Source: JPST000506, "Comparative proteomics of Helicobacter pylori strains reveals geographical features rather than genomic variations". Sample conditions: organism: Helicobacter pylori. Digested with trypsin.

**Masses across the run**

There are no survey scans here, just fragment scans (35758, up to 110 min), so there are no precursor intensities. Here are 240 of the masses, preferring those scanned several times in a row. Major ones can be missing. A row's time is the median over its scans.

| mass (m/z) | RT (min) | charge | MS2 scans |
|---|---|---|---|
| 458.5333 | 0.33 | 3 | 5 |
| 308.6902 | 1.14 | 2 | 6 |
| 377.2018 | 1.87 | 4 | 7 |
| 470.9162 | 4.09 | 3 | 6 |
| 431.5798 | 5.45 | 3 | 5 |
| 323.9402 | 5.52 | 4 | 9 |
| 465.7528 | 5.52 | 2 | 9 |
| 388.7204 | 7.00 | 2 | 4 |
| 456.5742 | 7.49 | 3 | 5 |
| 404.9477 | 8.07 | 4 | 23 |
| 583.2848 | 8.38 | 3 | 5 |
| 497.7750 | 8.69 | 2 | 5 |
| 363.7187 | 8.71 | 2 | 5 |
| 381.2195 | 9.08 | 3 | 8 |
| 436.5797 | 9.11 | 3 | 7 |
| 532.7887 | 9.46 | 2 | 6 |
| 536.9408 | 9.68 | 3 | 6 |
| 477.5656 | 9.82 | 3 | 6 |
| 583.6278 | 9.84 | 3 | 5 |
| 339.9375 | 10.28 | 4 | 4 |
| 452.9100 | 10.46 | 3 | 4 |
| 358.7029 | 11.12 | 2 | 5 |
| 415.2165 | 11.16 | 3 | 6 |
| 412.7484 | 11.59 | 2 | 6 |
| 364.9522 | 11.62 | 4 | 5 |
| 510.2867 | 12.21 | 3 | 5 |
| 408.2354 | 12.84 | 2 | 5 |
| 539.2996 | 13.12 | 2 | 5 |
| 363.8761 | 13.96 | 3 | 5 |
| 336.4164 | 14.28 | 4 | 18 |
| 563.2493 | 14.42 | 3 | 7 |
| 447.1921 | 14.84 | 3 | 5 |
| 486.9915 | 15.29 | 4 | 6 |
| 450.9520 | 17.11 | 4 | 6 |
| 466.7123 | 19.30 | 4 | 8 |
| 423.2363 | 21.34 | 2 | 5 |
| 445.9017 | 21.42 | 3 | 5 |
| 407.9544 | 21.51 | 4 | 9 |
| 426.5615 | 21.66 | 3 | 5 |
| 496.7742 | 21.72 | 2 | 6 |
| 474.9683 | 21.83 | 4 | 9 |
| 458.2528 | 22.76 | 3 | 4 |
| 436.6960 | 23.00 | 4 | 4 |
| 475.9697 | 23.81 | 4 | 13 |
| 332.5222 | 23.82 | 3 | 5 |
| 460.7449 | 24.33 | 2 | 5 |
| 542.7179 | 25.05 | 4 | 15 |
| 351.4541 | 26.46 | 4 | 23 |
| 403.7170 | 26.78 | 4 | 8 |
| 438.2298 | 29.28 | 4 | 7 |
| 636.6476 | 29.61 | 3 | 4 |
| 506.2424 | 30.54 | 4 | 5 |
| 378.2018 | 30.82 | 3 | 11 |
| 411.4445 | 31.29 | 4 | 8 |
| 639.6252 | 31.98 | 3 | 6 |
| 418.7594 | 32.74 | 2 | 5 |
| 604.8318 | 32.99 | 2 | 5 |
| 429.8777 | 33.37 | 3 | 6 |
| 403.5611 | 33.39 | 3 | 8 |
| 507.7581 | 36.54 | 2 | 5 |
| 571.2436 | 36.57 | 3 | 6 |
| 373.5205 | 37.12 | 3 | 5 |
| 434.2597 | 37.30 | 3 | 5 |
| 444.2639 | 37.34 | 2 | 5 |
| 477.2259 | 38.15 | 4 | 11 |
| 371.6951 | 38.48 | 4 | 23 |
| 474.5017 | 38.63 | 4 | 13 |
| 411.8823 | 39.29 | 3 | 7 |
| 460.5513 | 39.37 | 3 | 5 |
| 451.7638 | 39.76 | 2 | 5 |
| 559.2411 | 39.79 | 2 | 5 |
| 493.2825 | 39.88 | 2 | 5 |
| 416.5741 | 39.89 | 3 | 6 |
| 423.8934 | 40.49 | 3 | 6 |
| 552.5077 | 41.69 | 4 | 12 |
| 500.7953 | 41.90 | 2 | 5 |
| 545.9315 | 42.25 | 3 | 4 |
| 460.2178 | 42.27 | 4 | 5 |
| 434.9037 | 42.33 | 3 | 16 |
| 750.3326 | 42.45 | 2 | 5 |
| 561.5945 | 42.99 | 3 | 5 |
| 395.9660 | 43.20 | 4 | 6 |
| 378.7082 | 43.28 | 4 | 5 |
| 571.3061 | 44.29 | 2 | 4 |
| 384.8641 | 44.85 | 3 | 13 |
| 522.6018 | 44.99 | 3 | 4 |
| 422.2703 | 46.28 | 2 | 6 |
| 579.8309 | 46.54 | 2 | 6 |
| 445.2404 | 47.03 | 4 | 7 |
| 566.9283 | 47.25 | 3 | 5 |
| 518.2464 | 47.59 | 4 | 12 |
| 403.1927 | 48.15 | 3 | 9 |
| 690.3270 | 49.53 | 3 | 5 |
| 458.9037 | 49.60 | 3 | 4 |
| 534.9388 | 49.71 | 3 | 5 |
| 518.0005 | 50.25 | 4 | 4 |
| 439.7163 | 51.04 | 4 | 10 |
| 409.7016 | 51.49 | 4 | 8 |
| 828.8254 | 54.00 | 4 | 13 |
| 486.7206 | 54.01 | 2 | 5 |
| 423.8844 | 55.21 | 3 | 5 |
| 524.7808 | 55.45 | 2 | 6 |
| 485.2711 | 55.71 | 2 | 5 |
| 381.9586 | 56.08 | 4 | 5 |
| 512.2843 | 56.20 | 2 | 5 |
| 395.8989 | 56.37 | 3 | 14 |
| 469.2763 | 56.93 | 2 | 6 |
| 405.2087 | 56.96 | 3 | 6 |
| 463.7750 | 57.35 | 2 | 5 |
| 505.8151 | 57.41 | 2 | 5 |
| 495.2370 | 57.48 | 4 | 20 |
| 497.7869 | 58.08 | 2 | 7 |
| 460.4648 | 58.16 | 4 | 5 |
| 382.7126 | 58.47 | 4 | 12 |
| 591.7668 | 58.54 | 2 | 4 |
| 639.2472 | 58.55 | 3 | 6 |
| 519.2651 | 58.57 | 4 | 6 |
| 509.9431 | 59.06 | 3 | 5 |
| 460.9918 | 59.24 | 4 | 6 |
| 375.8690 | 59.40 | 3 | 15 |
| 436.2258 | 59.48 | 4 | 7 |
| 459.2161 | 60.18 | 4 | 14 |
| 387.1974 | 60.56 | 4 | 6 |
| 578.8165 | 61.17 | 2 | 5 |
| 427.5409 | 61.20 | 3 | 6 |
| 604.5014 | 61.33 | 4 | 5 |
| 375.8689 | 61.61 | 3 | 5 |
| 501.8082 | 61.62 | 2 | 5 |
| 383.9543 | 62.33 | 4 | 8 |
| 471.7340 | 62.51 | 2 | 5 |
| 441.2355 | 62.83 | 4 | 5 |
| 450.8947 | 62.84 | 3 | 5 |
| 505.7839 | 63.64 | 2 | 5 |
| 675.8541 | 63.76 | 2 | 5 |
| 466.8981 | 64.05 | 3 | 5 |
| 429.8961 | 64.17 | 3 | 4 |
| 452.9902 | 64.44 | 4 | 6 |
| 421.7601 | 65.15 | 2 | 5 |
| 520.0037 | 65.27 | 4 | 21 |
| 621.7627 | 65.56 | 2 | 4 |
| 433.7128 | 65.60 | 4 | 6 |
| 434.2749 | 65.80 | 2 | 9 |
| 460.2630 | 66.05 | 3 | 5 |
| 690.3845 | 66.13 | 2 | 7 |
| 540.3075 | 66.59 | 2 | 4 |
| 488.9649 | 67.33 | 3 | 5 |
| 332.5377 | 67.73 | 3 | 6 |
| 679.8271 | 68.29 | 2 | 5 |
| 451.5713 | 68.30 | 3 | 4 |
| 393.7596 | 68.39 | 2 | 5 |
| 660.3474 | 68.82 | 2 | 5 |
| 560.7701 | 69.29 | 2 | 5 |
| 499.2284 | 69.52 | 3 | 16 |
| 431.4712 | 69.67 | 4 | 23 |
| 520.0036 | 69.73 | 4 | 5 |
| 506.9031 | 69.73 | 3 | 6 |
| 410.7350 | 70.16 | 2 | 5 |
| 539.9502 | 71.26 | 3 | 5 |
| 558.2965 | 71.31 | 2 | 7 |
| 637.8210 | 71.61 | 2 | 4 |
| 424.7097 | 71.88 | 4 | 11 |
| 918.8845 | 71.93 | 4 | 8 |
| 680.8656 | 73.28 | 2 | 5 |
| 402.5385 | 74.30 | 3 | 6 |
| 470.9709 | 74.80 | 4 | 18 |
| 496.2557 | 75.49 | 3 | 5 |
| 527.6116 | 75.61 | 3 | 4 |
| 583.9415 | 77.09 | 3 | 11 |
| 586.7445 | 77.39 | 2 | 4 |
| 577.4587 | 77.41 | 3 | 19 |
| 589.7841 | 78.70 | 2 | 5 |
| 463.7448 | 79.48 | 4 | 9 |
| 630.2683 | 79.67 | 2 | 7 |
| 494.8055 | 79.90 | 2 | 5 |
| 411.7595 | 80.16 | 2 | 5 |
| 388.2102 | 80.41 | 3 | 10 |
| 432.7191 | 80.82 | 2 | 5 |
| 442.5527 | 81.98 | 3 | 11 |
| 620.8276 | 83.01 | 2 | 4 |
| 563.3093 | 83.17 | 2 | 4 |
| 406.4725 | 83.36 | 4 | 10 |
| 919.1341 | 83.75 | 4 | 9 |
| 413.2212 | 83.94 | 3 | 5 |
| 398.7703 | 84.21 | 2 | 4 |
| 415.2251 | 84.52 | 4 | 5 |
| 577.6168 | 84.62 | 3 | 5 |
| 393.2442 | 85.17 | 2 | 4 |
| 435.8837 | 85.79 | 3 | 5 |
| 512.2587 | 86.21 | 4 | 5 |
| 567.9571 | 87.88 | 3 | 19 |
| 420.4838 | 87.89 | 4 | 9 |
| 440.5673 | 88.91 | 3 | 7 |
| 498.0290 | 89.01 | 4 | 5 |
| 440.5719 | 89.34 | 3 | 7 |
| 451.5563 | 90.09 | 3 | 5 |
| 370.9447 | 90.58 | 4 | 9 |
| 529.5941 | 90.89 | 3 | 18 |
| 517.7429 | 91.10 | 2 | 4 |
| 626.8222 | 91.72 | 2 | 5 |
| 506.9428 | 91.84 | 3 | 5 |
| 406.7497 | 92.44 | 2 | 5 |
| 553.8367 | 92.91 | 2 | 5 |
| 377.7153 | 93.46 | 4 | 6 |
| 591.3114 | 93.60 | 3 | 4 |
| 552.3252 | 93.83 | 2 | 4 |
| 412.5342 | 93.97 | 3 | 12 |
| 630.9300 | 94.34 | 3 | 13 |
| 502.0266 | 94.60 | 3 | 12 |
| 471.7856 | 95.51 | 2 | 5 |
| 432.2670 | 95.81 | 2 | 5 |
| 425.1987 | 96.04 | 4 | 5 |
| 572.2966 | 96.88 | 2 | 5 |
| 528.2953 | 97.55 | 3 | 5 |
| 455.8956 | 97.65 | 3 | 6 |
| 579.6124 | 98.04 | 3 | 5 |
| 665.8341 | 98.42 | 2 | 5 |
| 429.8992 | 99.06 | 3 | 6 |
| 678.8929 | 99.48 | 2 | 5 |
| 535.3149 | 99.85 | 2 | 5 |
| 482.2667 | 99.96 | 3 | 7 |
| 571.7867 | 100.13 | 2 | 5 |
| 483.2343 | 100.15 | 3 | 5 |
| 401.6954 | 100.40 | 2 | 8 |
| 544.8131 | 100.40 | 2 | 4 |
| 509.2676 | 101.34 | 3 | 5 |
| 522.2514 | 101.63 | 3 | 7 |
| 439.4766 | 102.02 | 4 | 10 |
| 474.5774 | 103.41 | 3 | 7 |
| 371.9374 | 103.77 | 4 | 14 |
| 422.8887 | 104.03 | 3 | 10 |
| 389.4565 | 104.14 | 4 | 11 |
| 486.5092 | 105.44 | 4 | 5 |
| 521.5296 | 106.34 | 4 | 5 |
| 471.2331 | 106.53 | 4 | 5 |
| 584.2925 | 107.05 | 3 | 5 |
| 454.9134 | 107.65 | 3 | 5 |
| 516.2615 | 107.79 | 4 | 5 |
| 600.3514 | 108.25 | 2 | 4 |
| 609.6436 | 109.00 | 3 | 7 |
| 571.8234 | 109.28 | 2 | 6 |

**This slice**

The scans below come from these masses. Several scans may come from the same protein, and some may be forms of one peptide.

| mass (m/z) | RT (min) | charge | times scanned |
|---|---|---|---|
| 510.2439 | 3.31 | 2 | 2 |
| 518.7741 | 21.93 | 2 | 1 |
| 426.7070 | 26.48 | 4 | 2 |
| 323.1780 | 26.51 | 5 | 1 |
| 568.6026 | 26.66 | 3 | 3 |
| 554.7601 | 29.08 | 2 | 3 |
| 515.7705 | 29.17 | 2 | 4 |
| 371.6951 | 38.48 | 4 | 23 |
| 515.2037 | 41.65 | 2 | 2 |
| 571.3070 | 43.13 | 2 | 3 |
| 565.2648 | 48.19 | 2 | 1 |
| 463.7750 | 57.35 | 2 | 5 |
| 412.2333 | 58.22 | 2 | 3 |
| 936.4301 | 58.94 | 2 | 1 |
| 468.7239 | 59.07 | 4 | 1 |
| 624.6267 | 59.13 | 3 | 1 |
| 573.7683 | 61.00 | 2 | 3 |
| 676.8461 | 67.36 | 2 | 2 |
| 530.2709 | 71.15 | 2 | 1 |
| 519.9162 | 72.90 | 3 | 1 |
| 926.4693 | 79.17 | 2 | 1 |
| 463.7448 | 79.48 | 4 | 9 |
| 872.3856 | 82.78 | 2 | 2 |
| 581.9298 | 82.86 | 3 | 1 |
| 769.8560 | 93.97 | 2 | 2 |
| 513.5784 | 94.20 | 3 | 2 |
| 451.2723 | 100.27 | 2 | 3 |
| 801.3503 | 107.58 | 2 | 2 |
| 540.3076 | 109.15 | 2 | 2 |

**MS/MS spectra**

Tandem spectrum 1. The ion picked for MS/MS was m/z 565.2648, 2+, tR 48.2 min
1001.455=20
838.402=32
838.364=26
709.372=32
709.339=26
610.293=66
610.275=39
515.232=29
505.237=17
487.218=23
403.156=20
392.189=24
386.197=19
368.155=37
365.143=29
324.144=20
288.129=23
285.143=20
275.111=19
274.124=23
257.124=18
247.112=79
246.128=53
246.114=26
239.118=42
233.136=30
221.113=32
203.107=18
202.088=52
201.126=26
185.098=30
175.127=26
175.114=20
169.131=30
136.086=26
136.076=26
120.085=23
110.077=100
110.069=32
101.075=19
Peptide: QYEVSNYAR, 0.99
Protein: Heme chaperone HemW (EC547_05575, A0AB37UYU3)
Labelled peaks: 610.293 y5; 709.372 y6 +V; 838.402 y7 +E; 1001.455 y8 +Y; 392.189 y3-NH3; 274.124 b2-H2O; 403.156 b3-H2O; 136.076 imm. Y

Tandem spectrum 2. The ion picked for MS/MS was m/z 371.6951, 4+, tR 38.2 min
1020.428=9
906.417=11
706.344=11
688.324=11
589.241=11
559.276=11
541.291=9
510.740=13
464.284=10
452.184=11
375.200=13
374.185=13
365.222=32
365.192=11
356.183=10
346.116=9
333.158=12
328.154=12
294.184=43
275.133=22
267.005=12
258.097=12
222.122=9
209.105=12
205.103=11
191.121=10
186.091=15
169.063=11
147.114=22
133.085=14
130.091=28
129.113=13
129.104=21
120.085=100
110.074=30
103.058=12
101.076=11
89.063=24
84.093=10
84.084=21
Peptide: FGQVHHAENVAFK, 0.99
Protein: Heme oxygenase HugZ (hugZ, O25087)
Labelled peaks: 147.114 y1 +K; 294.184 y2 +F; 365.222 y3 +A; 464.284 y4 +V; 333.158 b3 +FGQ; 706.344 b6 +VHH; 906.417 b8 +AE; 510.740 b9²⁺ +N; 129.104 y1-H2O; 688.324 b6-H2O; 110.074 imm. H

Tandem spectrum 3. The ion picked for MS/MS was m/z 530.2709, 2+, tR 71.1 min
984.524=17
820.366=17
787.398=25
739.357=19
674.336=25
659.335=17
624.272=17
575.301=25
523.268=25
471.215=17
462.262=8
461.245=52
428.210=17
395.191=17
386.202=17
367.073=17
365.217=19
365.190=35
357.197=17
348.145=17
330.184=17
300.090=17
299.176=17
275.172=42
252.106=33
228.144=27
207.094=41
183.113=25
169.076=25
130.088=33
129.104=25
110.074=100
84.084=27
Peptide: HNLAYWGAK, 0.90
Protein: Heme chaperone HemW (EC547_05575, A0AB37UYU3)
Labelled peaks: 275.172 y3 +GAK; 461.245 y4 +W; 252.106 b2 +HN; 365.190 b3 +L; 130.088 y1-NH3; 110.074 imm. H

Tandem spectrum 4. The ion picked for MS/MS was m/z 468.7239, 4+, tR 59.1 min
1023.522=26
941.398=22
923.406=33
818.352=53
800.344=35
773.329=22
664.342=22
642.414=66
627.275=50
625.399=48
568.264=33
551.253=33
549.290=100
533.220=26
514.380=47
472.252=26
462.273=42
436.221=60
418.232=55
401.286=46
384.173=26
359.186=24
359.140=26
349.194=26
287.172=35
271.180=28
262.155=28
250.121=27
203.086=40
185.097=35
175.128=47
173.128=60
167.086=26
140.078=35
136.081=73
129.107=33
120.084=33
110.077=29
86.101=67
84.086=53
Peptide: KGTNQDSSINYDSSSRL, 0.90
Protein: CopG family transcriptional regulator (AA973_03775, A0A0B2EU71)
Labelled peaks: 462.273 y4; 549.290 y5 +S; 287.172 b3 +KGT; 818.352 b8; 271.180 y2-NH3; 923.406 y8-H2O; 627.275 b6-NH3; 800.344 b8-H2O

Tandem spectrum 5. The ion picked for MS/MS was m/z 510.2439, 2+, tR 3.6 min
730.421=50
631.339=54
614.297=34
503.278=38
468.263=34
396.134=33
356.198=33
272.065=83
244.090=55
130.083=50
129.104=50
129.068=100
Peptide: EC[Carbamidomethyl]VQNLEK, 0.90
Protein: Methyl-accepting chemotaxis protein TlpA (tlpA, A0AAE7PHF0)
Labelled peaks: 503.278 y4; 631.339 y5 +Q; 730.421 y6 +V; 272.065 b2-H2O

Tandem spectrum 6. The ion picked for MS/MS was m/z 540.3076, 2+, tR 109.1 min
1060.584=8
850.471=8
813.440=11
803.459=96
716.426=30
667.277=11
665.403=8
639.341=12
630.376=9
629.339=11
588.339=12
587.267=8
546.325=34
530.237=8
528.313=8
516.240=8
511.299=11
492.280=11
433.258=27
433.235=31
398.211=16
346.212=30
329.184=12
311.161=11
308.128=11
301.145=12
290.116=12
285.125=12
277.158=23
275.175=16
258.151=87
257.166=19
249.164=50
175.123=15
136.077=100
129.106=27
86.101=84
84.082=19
Peptide: LYSGLLSAQK, 0.99
Protein: 3-phosphoshikimate 1-carboxyvinyltransferase (aroA, A0A7K1P115)
Labelled peaks: 275.175 y2 +QK; 346.212 y3 +A; 433.235 y4 +S; 546.325 y5 +L; 716.426 y7 +GL; 803.459 y8 +S; 277.158 b2 +LY; 329.184 y3-NH3; 528.313 y5-H2O; 249.164 a2; 84.082 imm. K-NH3; 136.077 imm. Y

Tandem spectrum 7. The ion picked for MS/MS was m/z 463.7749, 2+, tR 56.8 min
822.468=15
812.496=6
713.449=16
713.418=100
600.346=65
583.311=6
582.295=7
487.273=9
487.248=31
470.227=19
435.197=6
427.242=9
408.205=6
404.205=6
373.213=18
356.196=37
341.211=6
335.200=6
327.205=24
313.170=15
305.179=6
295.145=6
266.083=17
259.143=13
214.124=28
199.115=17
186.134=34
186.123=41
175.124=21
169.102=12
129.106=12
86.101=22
Peptide: NVLLNPTR, 0.98
Protein: 3-phosphoshikimate 1-carboxyvinyltransferase (aroA, A0A7K1P115)
Labelled peaks: 373.213 y3 +PTR; 600.346 y5 +LN; 713.418 y6 +L; 812.496 y7 +V; 327.205 b3 +NVL; 259.143 y2-NH3; 356.196 y3-NH3; 470.227 y4-NH3; 583.311 y5-NH3; 186.123 a2

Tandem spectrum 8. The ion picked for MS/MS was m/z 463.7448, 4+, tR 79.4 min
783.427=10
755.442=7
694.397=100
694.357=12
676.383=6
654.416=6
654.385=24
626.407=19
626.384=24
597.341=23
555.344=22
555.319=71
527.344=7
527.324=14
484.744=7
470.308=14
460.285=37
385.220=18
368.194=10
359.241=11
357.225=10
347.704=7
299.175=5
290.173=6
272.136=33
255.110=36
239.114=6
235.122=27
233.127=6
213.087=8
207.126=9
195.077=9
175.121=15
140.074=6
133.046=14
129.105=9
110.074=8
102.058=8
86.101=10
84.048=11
Peptide: DRIIGVETGGC[Carbamidomethyl]PHTAIR, 0.99
Protein: Urease accessory protein UreG (ureG, Q9ZMZ7)
Labelled peaks: 175.121 y1 +R; 359.241 y3 +AI; 460.285 y4 +T; 597.341 y5 +H; 299.175 y5²⁺; 694.397 y6 +P; 347.704 y6²⁺; 484.744 y9²⁺ +GGC[Carbamidomethyl]; 272.136 b2 +DR; 385.220 b3 +I; 555.319 b5 +IG; 654.385 b6 +V; 783.427 b7 +E; 290.173 y5-H2O²⁺; 676.383 y6-H2O; 255.110 b2-NH3; 368.194 b3-NH3; 357.225 a3; 527.324 a5; 755.442 a7; 239.114 internal HT; 110.074 imm. H

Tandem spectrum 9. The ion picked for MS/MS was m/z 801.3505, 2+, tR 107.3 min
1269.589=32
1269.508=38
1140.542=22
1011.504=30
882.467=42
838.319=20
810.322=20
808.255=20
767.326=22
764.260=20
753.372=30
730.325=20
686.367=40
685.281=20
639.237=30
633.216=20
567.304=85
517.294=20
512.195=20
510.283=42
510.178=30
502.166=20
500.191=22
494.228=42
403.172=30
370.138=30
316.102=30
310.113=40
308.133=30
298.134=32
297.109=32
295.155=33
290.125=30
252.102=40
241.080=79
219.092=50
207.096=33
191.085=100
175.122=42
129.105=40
Peptide: M[Oxidation]ANEEEESVGSYIK, 0.90
Protein: CopG family transcriptional regulator (HGK51_01155, A0ABD7CBZ3)
Labelled peaks: 510.283 y4; 567.304 y5 +G; 882.467 y8 +ESV; 1011.504 y9 +E; 1140.542 y10 +E; 1269.589 y11 +E; 316.102 b3-NH3; 191.085 a2

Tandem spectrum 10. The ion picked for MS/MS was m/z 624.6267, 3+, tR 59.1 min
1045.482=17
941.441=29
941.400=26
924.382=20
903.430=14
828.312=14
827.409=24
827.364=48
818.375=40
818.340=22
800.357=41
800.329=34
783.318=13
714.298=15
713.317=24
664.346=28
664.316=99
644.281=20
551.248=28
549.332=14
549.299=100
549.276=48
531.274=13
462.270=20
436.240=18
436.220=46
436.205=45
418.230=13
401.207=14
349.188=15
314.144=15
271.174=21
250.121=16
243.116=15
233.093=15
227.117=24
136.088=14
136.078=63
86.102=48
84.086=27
Peptide: KGTNQDSSINYDSSSRL, 0.90
Protein: CopG family transcriptional regulator (AA973_03775, A0A0B2EU71)
Labelled peaks: 462.270 y4; 549.299 y5 +S; 664.316 y6 +D; 941.441 y8 +NY; 401.207 b4; 818.375 b8; 1045.482 b10 +IN; 271.174 y2-NH3; 314.144 b6-NH3²⁺; 713.317 b7-H2O; 714.298 b7-NH3; 800.357 b8-H2O; 136.078 imm. Y

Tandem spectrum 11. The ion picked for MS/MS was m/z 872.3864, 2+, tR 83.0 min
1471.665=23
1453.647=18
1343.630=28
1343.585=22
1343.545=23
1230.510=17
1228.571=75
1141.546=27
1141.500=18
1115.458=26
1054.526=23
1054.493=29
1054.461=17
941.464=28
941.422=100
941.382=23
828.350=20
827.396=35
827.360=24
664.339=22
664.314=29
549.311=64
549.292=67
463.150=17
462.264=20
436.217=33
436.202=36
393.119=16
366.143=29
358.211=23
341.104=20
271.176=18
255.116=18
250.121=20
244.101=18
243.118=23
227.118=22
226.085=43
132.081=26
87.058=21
Compared with scan 10, the neutral mass is about 128.10 Da lighter. The peaks in common include scan 10's y4, y5, y6 and y8.
Peptide: GTNQDSSINYDSSSRL, 0.99
Protein: CopG family transcriptional regulator (AA973_03775, A0A0B2EU71)
Labelled peaks: 462.264 y4; 549.292 y5 +S; 664.314 y6 +D; 827.396 y7 +Y; 941.422 y8 +N; 1054.526 y9 +I; 1141.546 y10 +S; 1228.571 y11 +S; 1343.585 y12 +D; 1471.665 y13 +Q; 271.176 y2-NH3; 358.211 y3-NH3; 1453.647 y13-H2O

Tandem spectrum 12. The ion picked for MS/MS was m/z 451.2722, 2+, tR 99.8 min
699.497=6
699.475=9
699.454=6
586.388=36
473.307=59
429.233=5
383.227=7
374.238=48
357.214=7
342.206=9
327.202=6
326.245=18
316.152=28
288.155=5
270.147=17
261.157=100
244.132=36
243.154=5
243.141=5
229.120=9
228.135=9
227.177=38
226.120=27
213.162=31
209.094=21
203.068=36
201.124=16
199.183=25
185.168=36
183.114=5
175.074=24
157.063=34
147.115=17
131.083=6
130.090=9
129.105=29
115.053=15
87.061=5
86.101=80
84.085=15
Peptide: SDLLVINK, 0.99
Protein: Urease accessory protein UreG (ureG, Q9ZMZ7)
Labelled peaks: 147.115 y1 +K; 261.157 y2 +N; 374.238 y3 +I; 473.307 y4 +V; 586.388 y5 +L; 699.475 y6 +L; 203.068 b2 +SD; 316.152 b3 +L; 429.233 b4 +L; 244.132 y2-NH3; 357.214 y3-NH3; 175.074 a2; 288.155 a3; 201.124 internal DL-CO; 227.177 internal LL; 228.135 internal IN; 229.120 internal DL; 326.245 internal LLV; 327.202 internal VIN

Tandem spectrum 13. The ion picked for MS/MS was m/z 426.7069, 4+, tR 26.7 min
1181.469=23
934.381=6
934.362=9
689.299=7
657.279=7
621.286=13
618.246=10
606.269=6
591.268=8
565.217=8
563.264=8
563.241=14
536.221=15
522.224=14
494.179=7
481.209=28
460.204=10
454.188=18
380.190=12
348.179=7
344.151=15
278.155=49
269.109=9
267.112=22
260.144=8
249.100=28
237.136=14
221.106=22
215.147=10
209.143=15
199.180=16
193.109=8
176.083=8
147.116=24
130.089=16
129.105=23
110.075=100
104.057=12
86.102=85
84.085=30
Peptide: IIEHMNAHHVEDMK, 0.90
Protein: Heme oxygenase HugZ (hugZ, O25087)
Labelled peaks: 278.155 y2 +MK; 522.224 y4 +ED; 621.286 y5 +V; 606.269 y10²⁺; 260.144 y2-H2O; 199.180 a2

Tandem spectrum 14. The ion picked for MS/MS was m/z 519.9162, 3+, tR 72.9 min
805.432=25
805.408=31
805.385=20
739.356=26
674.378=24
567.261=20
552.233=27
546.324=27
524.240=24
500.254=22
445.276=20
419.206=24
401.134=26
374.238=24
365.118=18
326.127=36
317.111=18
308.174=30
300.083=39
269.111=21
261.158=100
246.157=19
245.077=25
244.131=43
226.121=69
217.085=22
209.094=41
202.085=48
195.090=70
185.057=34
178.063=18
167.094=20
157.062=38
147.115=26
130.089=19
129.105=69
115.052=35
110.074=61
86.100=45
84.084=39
Peptide: SNDELGHMQTAINK, 0.99
Protein: a variant or close relative of Methyl-accepting chemotaxis protein TlpA (tlpA, A0AAE7PHF0)
Labelled peaks: 147.115 y1 +K; 261.158 y2 +N; 374.238 y3 +I; 445.276 y4 +A; 546.324 y5 +T; 674.378 y6 +Q; 805.432 y7 +M; 500.254 y9²⁺ +GH; 202.085 b2 +SN; 317.111 b3 +D; 130.089 y1-NH3; 244.131 y2-NH3; 185.057 b2-NH3; 300.083 b3-NH3; 308.174 internal LGH; 326.127 internal GHM

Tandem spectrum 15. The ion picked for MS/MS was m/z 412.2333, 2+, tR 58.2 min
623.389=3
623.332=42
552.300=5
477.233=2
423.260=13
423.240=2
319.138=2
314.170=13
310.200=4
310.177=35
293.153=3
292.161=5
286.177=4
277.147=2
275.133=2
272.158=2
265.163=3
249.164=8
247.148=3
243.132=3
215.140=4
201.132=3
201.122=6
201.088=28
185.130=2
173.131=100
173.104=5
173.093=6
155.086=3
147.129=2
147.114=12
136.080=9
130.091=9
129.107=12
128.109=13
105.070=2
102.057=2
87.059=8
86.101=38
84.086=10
Peptide: SIAEIYK, 0.98
Protein: Methyl-accepting chemotaxis protein TlpA (tlpA, A0AAE7PHF0)
Labelled peaks: 147.114 y1 +K; 310.177 y2 +Y; 423.260 y3 +I; 552.300 y4 +E; 623.332 y5 +A; 201.122 b2 +SI; 272.158 b3 +A; 293.153 y2-NH3; 173.131 a2; 185.130 internal IA; 215.140 internal EI-CO; 243.132 internal EI; 314.170 internal IAE; 477.233 internal AEIY

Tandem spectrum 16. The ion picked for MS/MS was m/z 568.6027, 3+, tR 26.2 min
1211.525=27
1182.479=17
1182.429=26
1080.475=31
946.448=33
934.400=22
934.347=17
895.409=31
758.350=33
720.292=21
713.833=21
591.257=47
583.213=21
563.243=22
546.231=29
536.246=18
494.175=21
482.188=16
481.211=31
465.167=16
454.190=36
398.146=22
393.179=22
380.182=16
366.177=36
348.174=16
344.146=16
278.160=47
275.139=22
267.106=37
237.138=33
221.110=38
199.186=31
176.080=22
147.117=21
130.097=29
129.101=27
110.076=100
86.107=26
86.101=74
Peptide: IIEHMNAHHVEDMK, 0.90
Protein: Heme oxygenase HugZ (hugZ, O25087)
Labelled peaks: 393.179 y3 +DMK; 758.350 y6 +HVE; 895.409 y7 +H; 1080.475 y9 +NA; 1211.525 y10 +M; 946.448 b8; 713.833 b12²⁺; 129.101 y1-H2O

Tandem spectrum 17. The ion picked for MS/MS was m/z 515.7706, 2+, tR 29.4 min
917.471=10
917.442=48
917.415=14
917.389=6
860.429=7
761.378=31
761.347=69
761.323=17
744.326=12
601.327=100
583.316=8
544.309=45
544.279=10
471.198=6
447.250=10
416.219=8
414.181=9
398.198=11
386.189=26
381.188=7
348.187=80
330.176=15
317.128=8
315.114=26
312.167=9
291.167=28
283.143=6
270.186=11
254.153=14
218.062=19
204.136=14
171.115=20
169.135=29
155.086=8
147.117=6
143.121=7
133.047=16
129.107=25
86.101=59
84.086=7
Peptide: IGVC[Carbamidomethyl]GPVGSGK, 0.99
Protein: Urease accessory protein UreG (ureG, Q9ZMZ7)
Labelled peaks: 204.136 y2 +GK; 291.167 y3 +S; 348.187 y4 +G; 447.250 y5 +V; 544.309 y6 +P; 601.327 y7 +G; 761.347 y8 +C[Carbamidomethyl]; 381.188 y8²⁺; 860.429 y9 +V; 917.442 y10 +G; 171.115 b2 +IG; 270.186 b3 +V; 330.176 y4-H2O; 583.316 y7-H2O; 744.326 y8-NH3; 315.114 internal C[Carbamidomethyl]GP; 317.128 internal GVC[Carbamidomethyl]; 414.181 internal VC[Carbamidomethyl]GP

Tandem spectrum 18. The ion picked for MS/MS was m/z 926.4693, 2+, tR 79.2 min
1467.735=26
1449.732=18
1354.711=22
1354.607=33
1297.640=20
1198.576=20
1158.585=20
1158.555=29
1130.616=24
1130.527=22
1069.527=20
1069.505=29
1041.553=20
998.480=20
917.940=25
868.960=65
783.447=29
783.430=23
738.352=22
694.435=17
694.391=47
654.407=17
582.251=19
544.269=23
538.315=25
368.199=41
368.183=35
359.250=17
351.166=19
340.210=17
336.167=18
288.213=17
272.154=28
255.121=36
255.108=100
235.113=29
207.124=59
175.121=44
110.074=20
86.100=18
The same neutral mass as scan 8, at another charge and at about the same time. Shared peaks include that scan's b7, y1 and y6.
Peptide: DRIIGVETGGC[Carbamidomethyl]PHTAIR, 0.90
Protein: Urease accessory protein UreG (ureG, Q9ZMZ7)
Labelled peaks: 175.121 y1 +R; 694.391 y6; 1069.527 y10; 1198.576 y11 +E; 1297.640 y12 +V; 1467.735 y14 +IG; 868.960 y16²⁺ +RI; 783.430 b7; 1158.555 b11; 1449.732 y14-H2O; 255.108 b2-NH3; 368.199 b3-NH3; 738.352 b14-H2O²⁺; 336.167 internal PHT; 110.074 imm. H

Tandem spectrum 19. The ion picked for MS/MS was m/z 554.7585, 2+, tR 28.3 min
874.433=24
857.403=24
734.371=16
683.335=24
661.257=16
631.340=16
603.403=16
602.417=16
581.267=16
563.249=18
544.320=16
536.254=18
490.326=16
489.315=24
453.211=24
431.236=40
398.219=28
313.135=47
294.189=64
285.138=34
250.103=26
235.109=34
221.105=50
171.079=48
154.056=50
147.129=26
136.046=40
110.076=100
Peptide: SM[Oxidation]QDSLHFK, 0.90
Protein: Methyl-accepting chemotaxis protein TlpA (tlpA, A0AAE7PHF0)
Labelled peaks: 431.236 y3 +HFK; 544.320 y4 +L; 874.433 y7 +QDS; 857.403 y7-NH3; 661.257 b6-NH3

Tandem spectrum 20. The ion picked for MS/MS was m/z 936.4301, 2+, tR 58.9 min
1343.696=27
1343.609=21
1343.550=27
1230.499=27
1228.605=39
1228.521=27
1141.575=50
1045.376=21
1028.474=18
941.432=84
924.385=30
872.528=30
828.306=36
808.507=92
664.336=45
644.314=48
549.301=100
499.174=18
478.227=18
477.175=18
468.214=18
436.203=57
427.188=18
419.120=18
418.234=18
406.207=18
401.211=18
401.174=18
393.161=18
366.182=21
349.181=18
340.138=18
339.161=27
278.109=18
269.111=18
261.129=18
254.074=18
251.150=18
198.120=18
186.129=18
Same neutral mass as scan 10, at another charge and at about the same time. The peaks in common include scan 10's b4, y5 and y8.
Peptide: KGTNQDSSINYDSSSRL, 0.90
Protein: CopG family transcriptional regulator (AA973_03775, A0A0B2EU71)
Labelled peaks: 549.301 y5; 664.336 y6 +D; 941.432 y8 +NY; 1228.605 y11 +SSI; 1343.609 y12 +D; 401.211 b4; 401.174 b8-NH3²⁺; 1028.474 b10-NH3; 478.227 internal SINY

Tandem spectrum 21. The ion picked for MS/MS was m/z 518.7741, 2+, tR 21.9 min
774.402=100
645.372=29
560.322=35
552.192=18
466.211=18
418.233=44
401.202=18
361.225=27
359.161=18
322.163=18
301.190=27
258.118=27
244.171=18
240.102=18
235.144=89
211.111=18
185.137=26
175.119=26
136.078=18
Peptide: VYEQVGSVR, 0.99
Protein: Methyl-accepting chemotaxis protein TlpA (tlpA, A0AAE7PHF0)
Labelled peaks: 175.119 y1 +R; 361.225 y3 +SV; 418.233 y4 +G; 645.372 y6 +QV; 774.402 y7 +E; 235.144 a2; 136.078 imm. Y

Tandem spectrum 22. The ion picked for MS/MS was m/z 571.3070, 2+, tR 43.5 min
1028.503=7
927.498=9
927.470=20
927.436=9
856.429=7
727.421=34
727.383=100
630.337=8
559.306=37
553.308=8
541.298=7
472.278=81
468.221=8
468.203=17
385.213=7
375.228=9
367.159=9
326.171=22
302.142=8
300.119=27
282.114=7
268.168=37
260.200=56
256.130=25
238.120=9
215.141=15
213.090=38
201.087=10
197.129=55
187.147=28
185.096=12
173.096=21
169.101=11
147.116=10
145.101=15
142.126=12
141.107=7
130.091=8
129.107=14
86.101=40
Peptide: ITAEPASPDLK, 0.99
Protein: Methyl-accepting chemotaxis protein TlpA (tlpA, A0AAE7PHF0)
Labelled peaks: 260.200 y2 +LK; 375.228 y3 +D; 472.278 y4 +P; 559.306 y5 +S; 630.337 y6 +A; 856.429 y8 +EP; 927.470 y9 +A; 215.141 b2 +IT; 541.298 y5-H2O; 197.129 b2-H2O; 268.168 b3-H2O; 187.147 a2; 201.087 internal AE; 238.120 internal PAS-H2O; 256.130 internal PAS; 300.119 internal SPD; 326.171 internal PDL

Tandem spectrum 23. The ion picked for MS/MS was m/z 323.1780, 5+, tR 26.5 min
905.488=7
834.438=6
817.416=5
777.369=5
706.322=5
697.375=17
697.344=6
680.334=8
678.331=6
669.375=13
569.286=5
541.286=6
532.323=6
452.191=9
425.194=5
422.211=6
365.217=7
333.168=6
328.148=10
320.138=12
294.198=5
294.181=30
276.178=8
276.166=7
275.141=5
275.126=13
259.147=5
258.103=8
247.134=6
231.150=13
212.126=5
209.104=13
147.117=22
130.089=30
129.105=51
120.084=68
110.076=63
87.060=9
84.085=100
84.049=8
Compared with scan 2, the neutral mass is about 128.10 Da heavier. Shared peaks include scan 2's y2 and y3. Moved by the same mass: that scan's b6 to 834.438 (b7 here).
Peptide: KFGQVHHAENVAFK, 0.90
Protein: Heme oxygenase HugZ (hugZ, O25087)
Labelled peaks: 294.181 y2 +FK; 365.217 y3 +A; 276.166 b2 +KF; 697.375 b6; 834.438 b7 +H; 905.488 b8 +A; 259.147 b2-NH3; 817.416 b7-NH3

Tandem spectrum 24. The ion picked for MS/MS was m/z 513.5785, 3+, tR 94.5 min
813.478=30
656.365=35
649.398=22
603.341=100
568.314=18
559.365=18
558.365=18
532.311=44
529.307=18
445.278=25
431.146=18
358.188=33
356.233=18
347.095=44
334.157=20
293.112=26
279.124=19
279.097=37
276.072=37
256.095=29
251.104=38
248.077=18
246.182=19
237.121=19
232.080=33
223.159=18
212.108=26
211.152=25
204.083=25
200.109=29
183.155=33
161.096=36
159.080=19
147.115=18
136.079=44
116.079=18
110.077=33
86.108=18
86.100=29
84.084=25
Peptide: AC[Carbamidomethyl]DYESPIASAQVK, 0.98
Protein: 3-phosphoshikimate 1-carboxyvinyltransferase (aroA, A0A7K1P115)
Labelled peaks: 147.115 y1 +K; 246.182 y2 +V; 445.278 y4 +AQ; 532.311 y5 +S; 603.341 y6 +A; 813.478 y8 +PI; 232.080 b2 +AC[Carbamidomethyl]; 347.095 b3 +D; 356.233 y3-H2O; 204.083 a2; 568.314 internal PIASAQ; 136.079 imm. Y

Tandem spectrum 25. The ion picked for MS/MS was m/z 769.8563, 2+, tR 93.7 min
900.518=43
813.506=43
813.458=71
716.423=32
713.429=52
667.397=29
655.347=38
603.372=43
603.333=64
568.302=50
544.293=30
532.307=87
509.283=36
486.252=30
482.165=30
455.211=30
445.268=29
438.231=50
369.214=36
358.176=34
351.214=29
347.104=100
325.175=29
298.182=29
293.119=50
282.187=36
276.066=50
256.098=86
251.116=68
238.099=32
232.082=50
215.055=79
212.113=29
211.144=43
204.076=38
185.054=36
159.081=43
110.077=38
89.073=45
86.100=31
The same neutral mass as scan 24, in a different charge state. The peaks in common include that scan's b3, y4 and y5.
Peptide: AC[Carbamidomethyl]DYESPIASAQVK, 0.90
Protein: 3-phosphoshikimate 1-carboxyvinyltransferase (aroA, A0A7K1P115)
Labelled peaks: 445.268 y4; 532.307 y5 +S; 716.423 y7 +IA; 900.518 y9 +SP; 347.104 b3 +AC[Carbamidomethyl]D

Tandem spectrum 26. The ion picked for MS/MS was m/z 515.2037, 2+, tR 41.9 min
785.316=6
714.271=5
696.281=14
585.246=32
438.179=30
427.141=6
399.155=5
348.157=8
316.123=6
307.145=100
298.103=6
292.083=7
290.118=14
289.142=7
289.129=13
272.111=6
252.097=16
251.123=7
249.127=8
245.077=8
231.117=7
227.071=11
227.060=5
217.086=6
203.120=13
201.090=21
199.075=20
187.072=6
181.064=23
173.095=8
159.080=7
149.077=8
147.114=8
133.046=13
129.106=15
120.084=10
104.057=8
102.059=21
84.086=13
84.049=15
Peptide: EDAEFMC[Carbamidomethyl]K, 0.99
Protein: Urease accessory protein UreG (ureG, Q9ZMZ7)
Labelled peaks: 147.114 y1 +K; 307.145 y2 +C[Carbamidomethyl]; 438.179 y3 +M; 585.246 y4 +F; 245.077 b2 +ED; 290.118 y2-NH3; 696.281 y5-H2O; 227.071 b2-H2O; 298.103 b3-H2O; 427.141 b4-H2O; 217.086 a2; 187.072 internal DA; 348.157 internal AEF

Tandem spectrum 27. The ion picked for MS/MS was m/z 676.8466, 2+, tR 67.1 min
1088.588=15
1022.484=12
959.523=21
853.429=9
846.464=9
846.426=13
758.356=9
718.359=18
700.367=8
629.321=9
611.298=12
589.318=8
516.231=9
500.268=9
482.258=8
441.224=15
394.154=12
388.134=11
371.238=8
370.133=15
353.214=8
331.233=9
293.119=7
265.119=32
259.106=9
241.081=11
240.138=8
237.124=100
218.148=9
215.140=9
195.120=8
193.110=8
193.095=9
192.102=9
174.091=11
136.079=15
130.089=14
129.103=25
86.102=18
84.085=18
Peptide: TYEIKEEELAK, 0.99
Protein: Peptidyl-prolyl cis-trans isomerase (ppiA, O25982)
Labelled peaks: 218.148 y2 +AK; 331.233 y3 +L; 589.318 y5 +EE; 718.359 y6 +E; 846.464 y7 +K; 959.523 y8 +I; 1088.588 y9 +E; 265.119 b2 +TY; 394.154 b3 +E; 1022.484 b8; 129.103 y1-H2O; 237.124 a2; 388.134 internal EEE; 500.268 internal EIKE; 516.231 internal KEEE

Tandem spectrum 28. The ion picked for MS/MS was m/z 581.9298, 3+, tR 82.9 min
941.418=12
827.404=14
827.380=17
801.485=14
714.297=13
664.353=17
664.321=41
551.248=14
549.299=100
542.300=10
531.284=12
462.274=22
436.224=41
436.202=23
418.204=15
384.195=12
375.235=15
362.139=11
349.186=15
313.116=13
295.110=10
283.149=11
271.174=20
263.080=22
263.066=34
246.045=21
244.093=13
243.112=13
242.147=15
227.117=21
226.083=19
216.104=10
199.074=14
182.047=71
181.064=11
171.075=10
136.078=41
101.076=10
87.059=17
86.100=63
The same neutral mass as scan 11, in a different charge state and at about the same time. Recurring here: that scan's y4, y5, y6, y7 and y8.
Peptide: GTNQDSSINYDSSSRL, 0.90
Protein: CopG family transcriptional regulator (AA973_03775, A0A0B2EU71)
Labelled peaks: 375.235 y3 +SRL; 462.274 y4 +S; 549.299 y5 +S; 664.321 y6 +D; 827.380 y7 +Y; 941.418 y8 +N; 271.174 y2-NH3; 531.284 y5-H2O; 418.204 internal SSSR; 136.078 imm. Y

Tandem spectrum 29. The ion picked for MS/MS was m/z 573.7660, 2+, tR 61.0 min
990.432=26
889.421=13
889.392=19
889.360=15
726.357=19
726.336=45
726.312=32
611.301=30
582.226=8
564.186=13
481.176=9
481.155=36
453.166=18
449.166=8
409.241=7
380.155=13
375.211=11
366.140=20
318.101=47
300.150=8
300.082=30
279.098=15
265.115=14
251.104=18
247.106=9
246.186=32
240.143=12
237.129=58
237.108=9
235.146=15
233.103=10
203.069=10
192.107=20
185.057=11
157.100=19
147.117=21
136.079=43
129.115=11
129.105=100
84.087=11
Peptide: GVTYDSDYVK, 0.99
Protein: NADPH flavin oxidoreductase (frxA, V5SID4)
Labelled peaks: 409.241 y3 +YVK; 611.301 y5 +SD; 726.336 y6 +D; 889.392 y7 +Y; 990.432 y8 +T; 129.105 a2; 481.155 internal YDSD

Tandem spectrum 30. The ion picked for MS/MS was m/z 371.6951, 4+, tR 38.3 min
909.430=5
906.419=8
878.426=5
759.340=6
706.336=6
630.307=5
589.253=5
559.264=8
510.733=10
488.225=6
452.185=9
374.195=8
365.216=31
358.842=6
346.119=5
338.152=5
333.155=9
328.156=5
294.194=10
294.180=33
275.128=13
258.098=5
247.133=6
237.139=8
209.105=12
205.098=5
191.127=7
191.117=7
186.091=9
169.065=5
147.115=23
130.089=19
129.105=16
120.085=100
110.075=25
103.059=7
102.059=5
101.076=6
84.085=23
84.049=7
Same precursor as scan 2 and at about the same time. Recurring here: that scan's b3, b6, b8, b9²⁺, y1, y2 and y3.
Peptide: FGQVHHAENVAFK, 0.99
Protein: Heme oxygenase HugZ (hugZ, O25087)
Labelled peaks: 147.115 y1 +K; 294.180 y2 +F; 365.216 y3 +A; 205.098 b2 +FG; 333.155 b3 +Q; 706.336 b6 +VHH; 906.419 b8 +AE; 510.733 b9²⁺ +N; 878.426 a8; 374.195 internal VHH; 452.185 internal HAEN

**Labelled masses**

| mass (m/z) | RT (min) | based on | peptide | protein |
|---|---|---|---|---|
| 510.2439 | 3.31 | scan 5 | EC[Carbamidomethyl]VQNLEK | tlpA |
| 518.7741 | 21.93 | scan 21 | VYEQVGSVR | tlpA |
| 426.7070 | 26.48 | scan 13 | IIEHMNAHHVEDMK | hugZ |
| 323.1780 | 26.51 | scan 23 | KFGQVHHAENVAFK | hugZ |
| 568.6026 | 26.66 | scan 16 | IIEHMNAHHVEDMK | hugZ |
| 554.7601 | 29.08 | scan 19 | SM[Oxidation]QDSLHFK | tlpA |
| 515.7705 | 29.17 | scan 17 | IGVC[Carbamidomethyl]GPVGSGK | ureG |
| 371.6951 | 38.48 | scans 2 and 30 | FGQVHHAENVAFK | hugZ |
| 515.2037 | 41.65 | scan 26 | EDAEFMC[Carbamidomethyl]K | ureG |
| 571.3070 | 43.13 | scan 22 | ITAEPASPDLK | tlpA |
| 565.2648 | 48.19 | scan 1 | QYEVSNYAR | Heme chaperone HemW (A0AB37UYU3) |
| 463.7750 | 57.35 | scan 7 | NVLLNPTR | aroA |
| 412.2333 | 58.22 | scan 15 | SIAEIYK | tlpA |
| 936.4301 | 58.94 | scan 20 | KGTNQDSSINYDSSSRL | CopG family transcriptional regulator (A0A0B2EU71) |
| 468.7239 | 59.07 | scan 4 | KGTNQDSSINYDSSSRL | CopG family transcriptional regulator (A0A0B2EU71) |
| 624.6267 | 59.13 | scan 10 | KGTNQDSSINYDSSSRL | CopG family transcriptional regulator (A0A0B2EU71) |
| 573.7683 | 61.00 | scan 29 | GVTYDSDYVK | frxA |
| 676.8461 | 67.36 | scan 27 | TYEIKEEELAK | ppiA |
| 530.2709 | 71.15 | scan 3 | HNLAYWGAK | Heme chaperone HemW (A0AB37UYU3) |
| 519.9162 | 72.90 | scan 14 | SNDELGHMQTAINK | a variant or close relative of tlpA |
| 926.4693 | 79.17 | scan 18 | DRIIGVETGGC[Carbamidomethyl]PHTAIR | ureG |
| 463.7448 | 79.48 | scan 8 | DRIIGVETGGC[Carbamidomethyl]PHTAIR | ureG |
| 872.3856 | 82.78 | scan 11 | GTNQDSSINYDSSSRL | CopG family transcriptional regulator (A0A0B2EU71) |
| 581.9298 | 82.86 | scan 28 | GTNQDSSINYDSSSRL | CopG family transcriptional regulator (A0A0B2EU71) |
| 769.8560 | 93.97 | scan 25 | AC[Carbamidomethyl]DYESPIASAQVK | aroA |
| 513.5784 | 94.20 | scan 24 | AC[Carbamidomethyl]DYESPIASAQVK | aroA |
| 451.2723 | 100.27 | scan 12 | SDLLVINK | ureG |
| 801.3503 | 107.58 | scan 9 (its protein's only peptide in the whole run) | M[Oxidation]ANEEEESVGSYIK | CopG family transcriptional regulator (A0ABD7CBZ3) (rests on one peptide) |
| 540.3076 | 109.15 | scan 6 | LYSGLLSAQK | aroA |

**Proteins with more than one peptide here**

- Scans 1 and 3: 2 peptides of Heme chaperone HemW (EC547_05575, A0AB37UYU3). These scans cover residues 229-237 and 243-251 of its 352 residues.
- Scans 2, 13, 16, 23 and 30: 3 peptides of Heme oxygenase HugZ (hugZ, O25087). These scans cover residues 5-18 and 23-36 of its 251 residues.
- Scans 4, 10, 11, 20 and 28: 2 peptides of CopG family transcriptional regulator (AA973_03775, A0A0B2EU71). These scans cover residues 65-81 of its 81 residues.
- Scans 5, 14, 15, 19, 21 and 22: 6 peptides of Methyl-accepting chemotaxis protein TlpA (tlpA, A0AAE7PHF0) or of its close relatives.
- Scans 6, 7, 24 and 25: 3 peptides of 3-phosphoshikimate 1-carboxyvinyltransferase (aroA, A0A7K1P115). These scans cover residues 87-96, 146-159 and 245-252 of its 429 residues.
- Scans 8, 12, 17, 18 and 26: 4 peptides of Urease accessory protein UreG (ureG, Q9ZMZ7). These scans cover residues 4-14, 42-49, 56-72 and 139-146 of its 199 residues.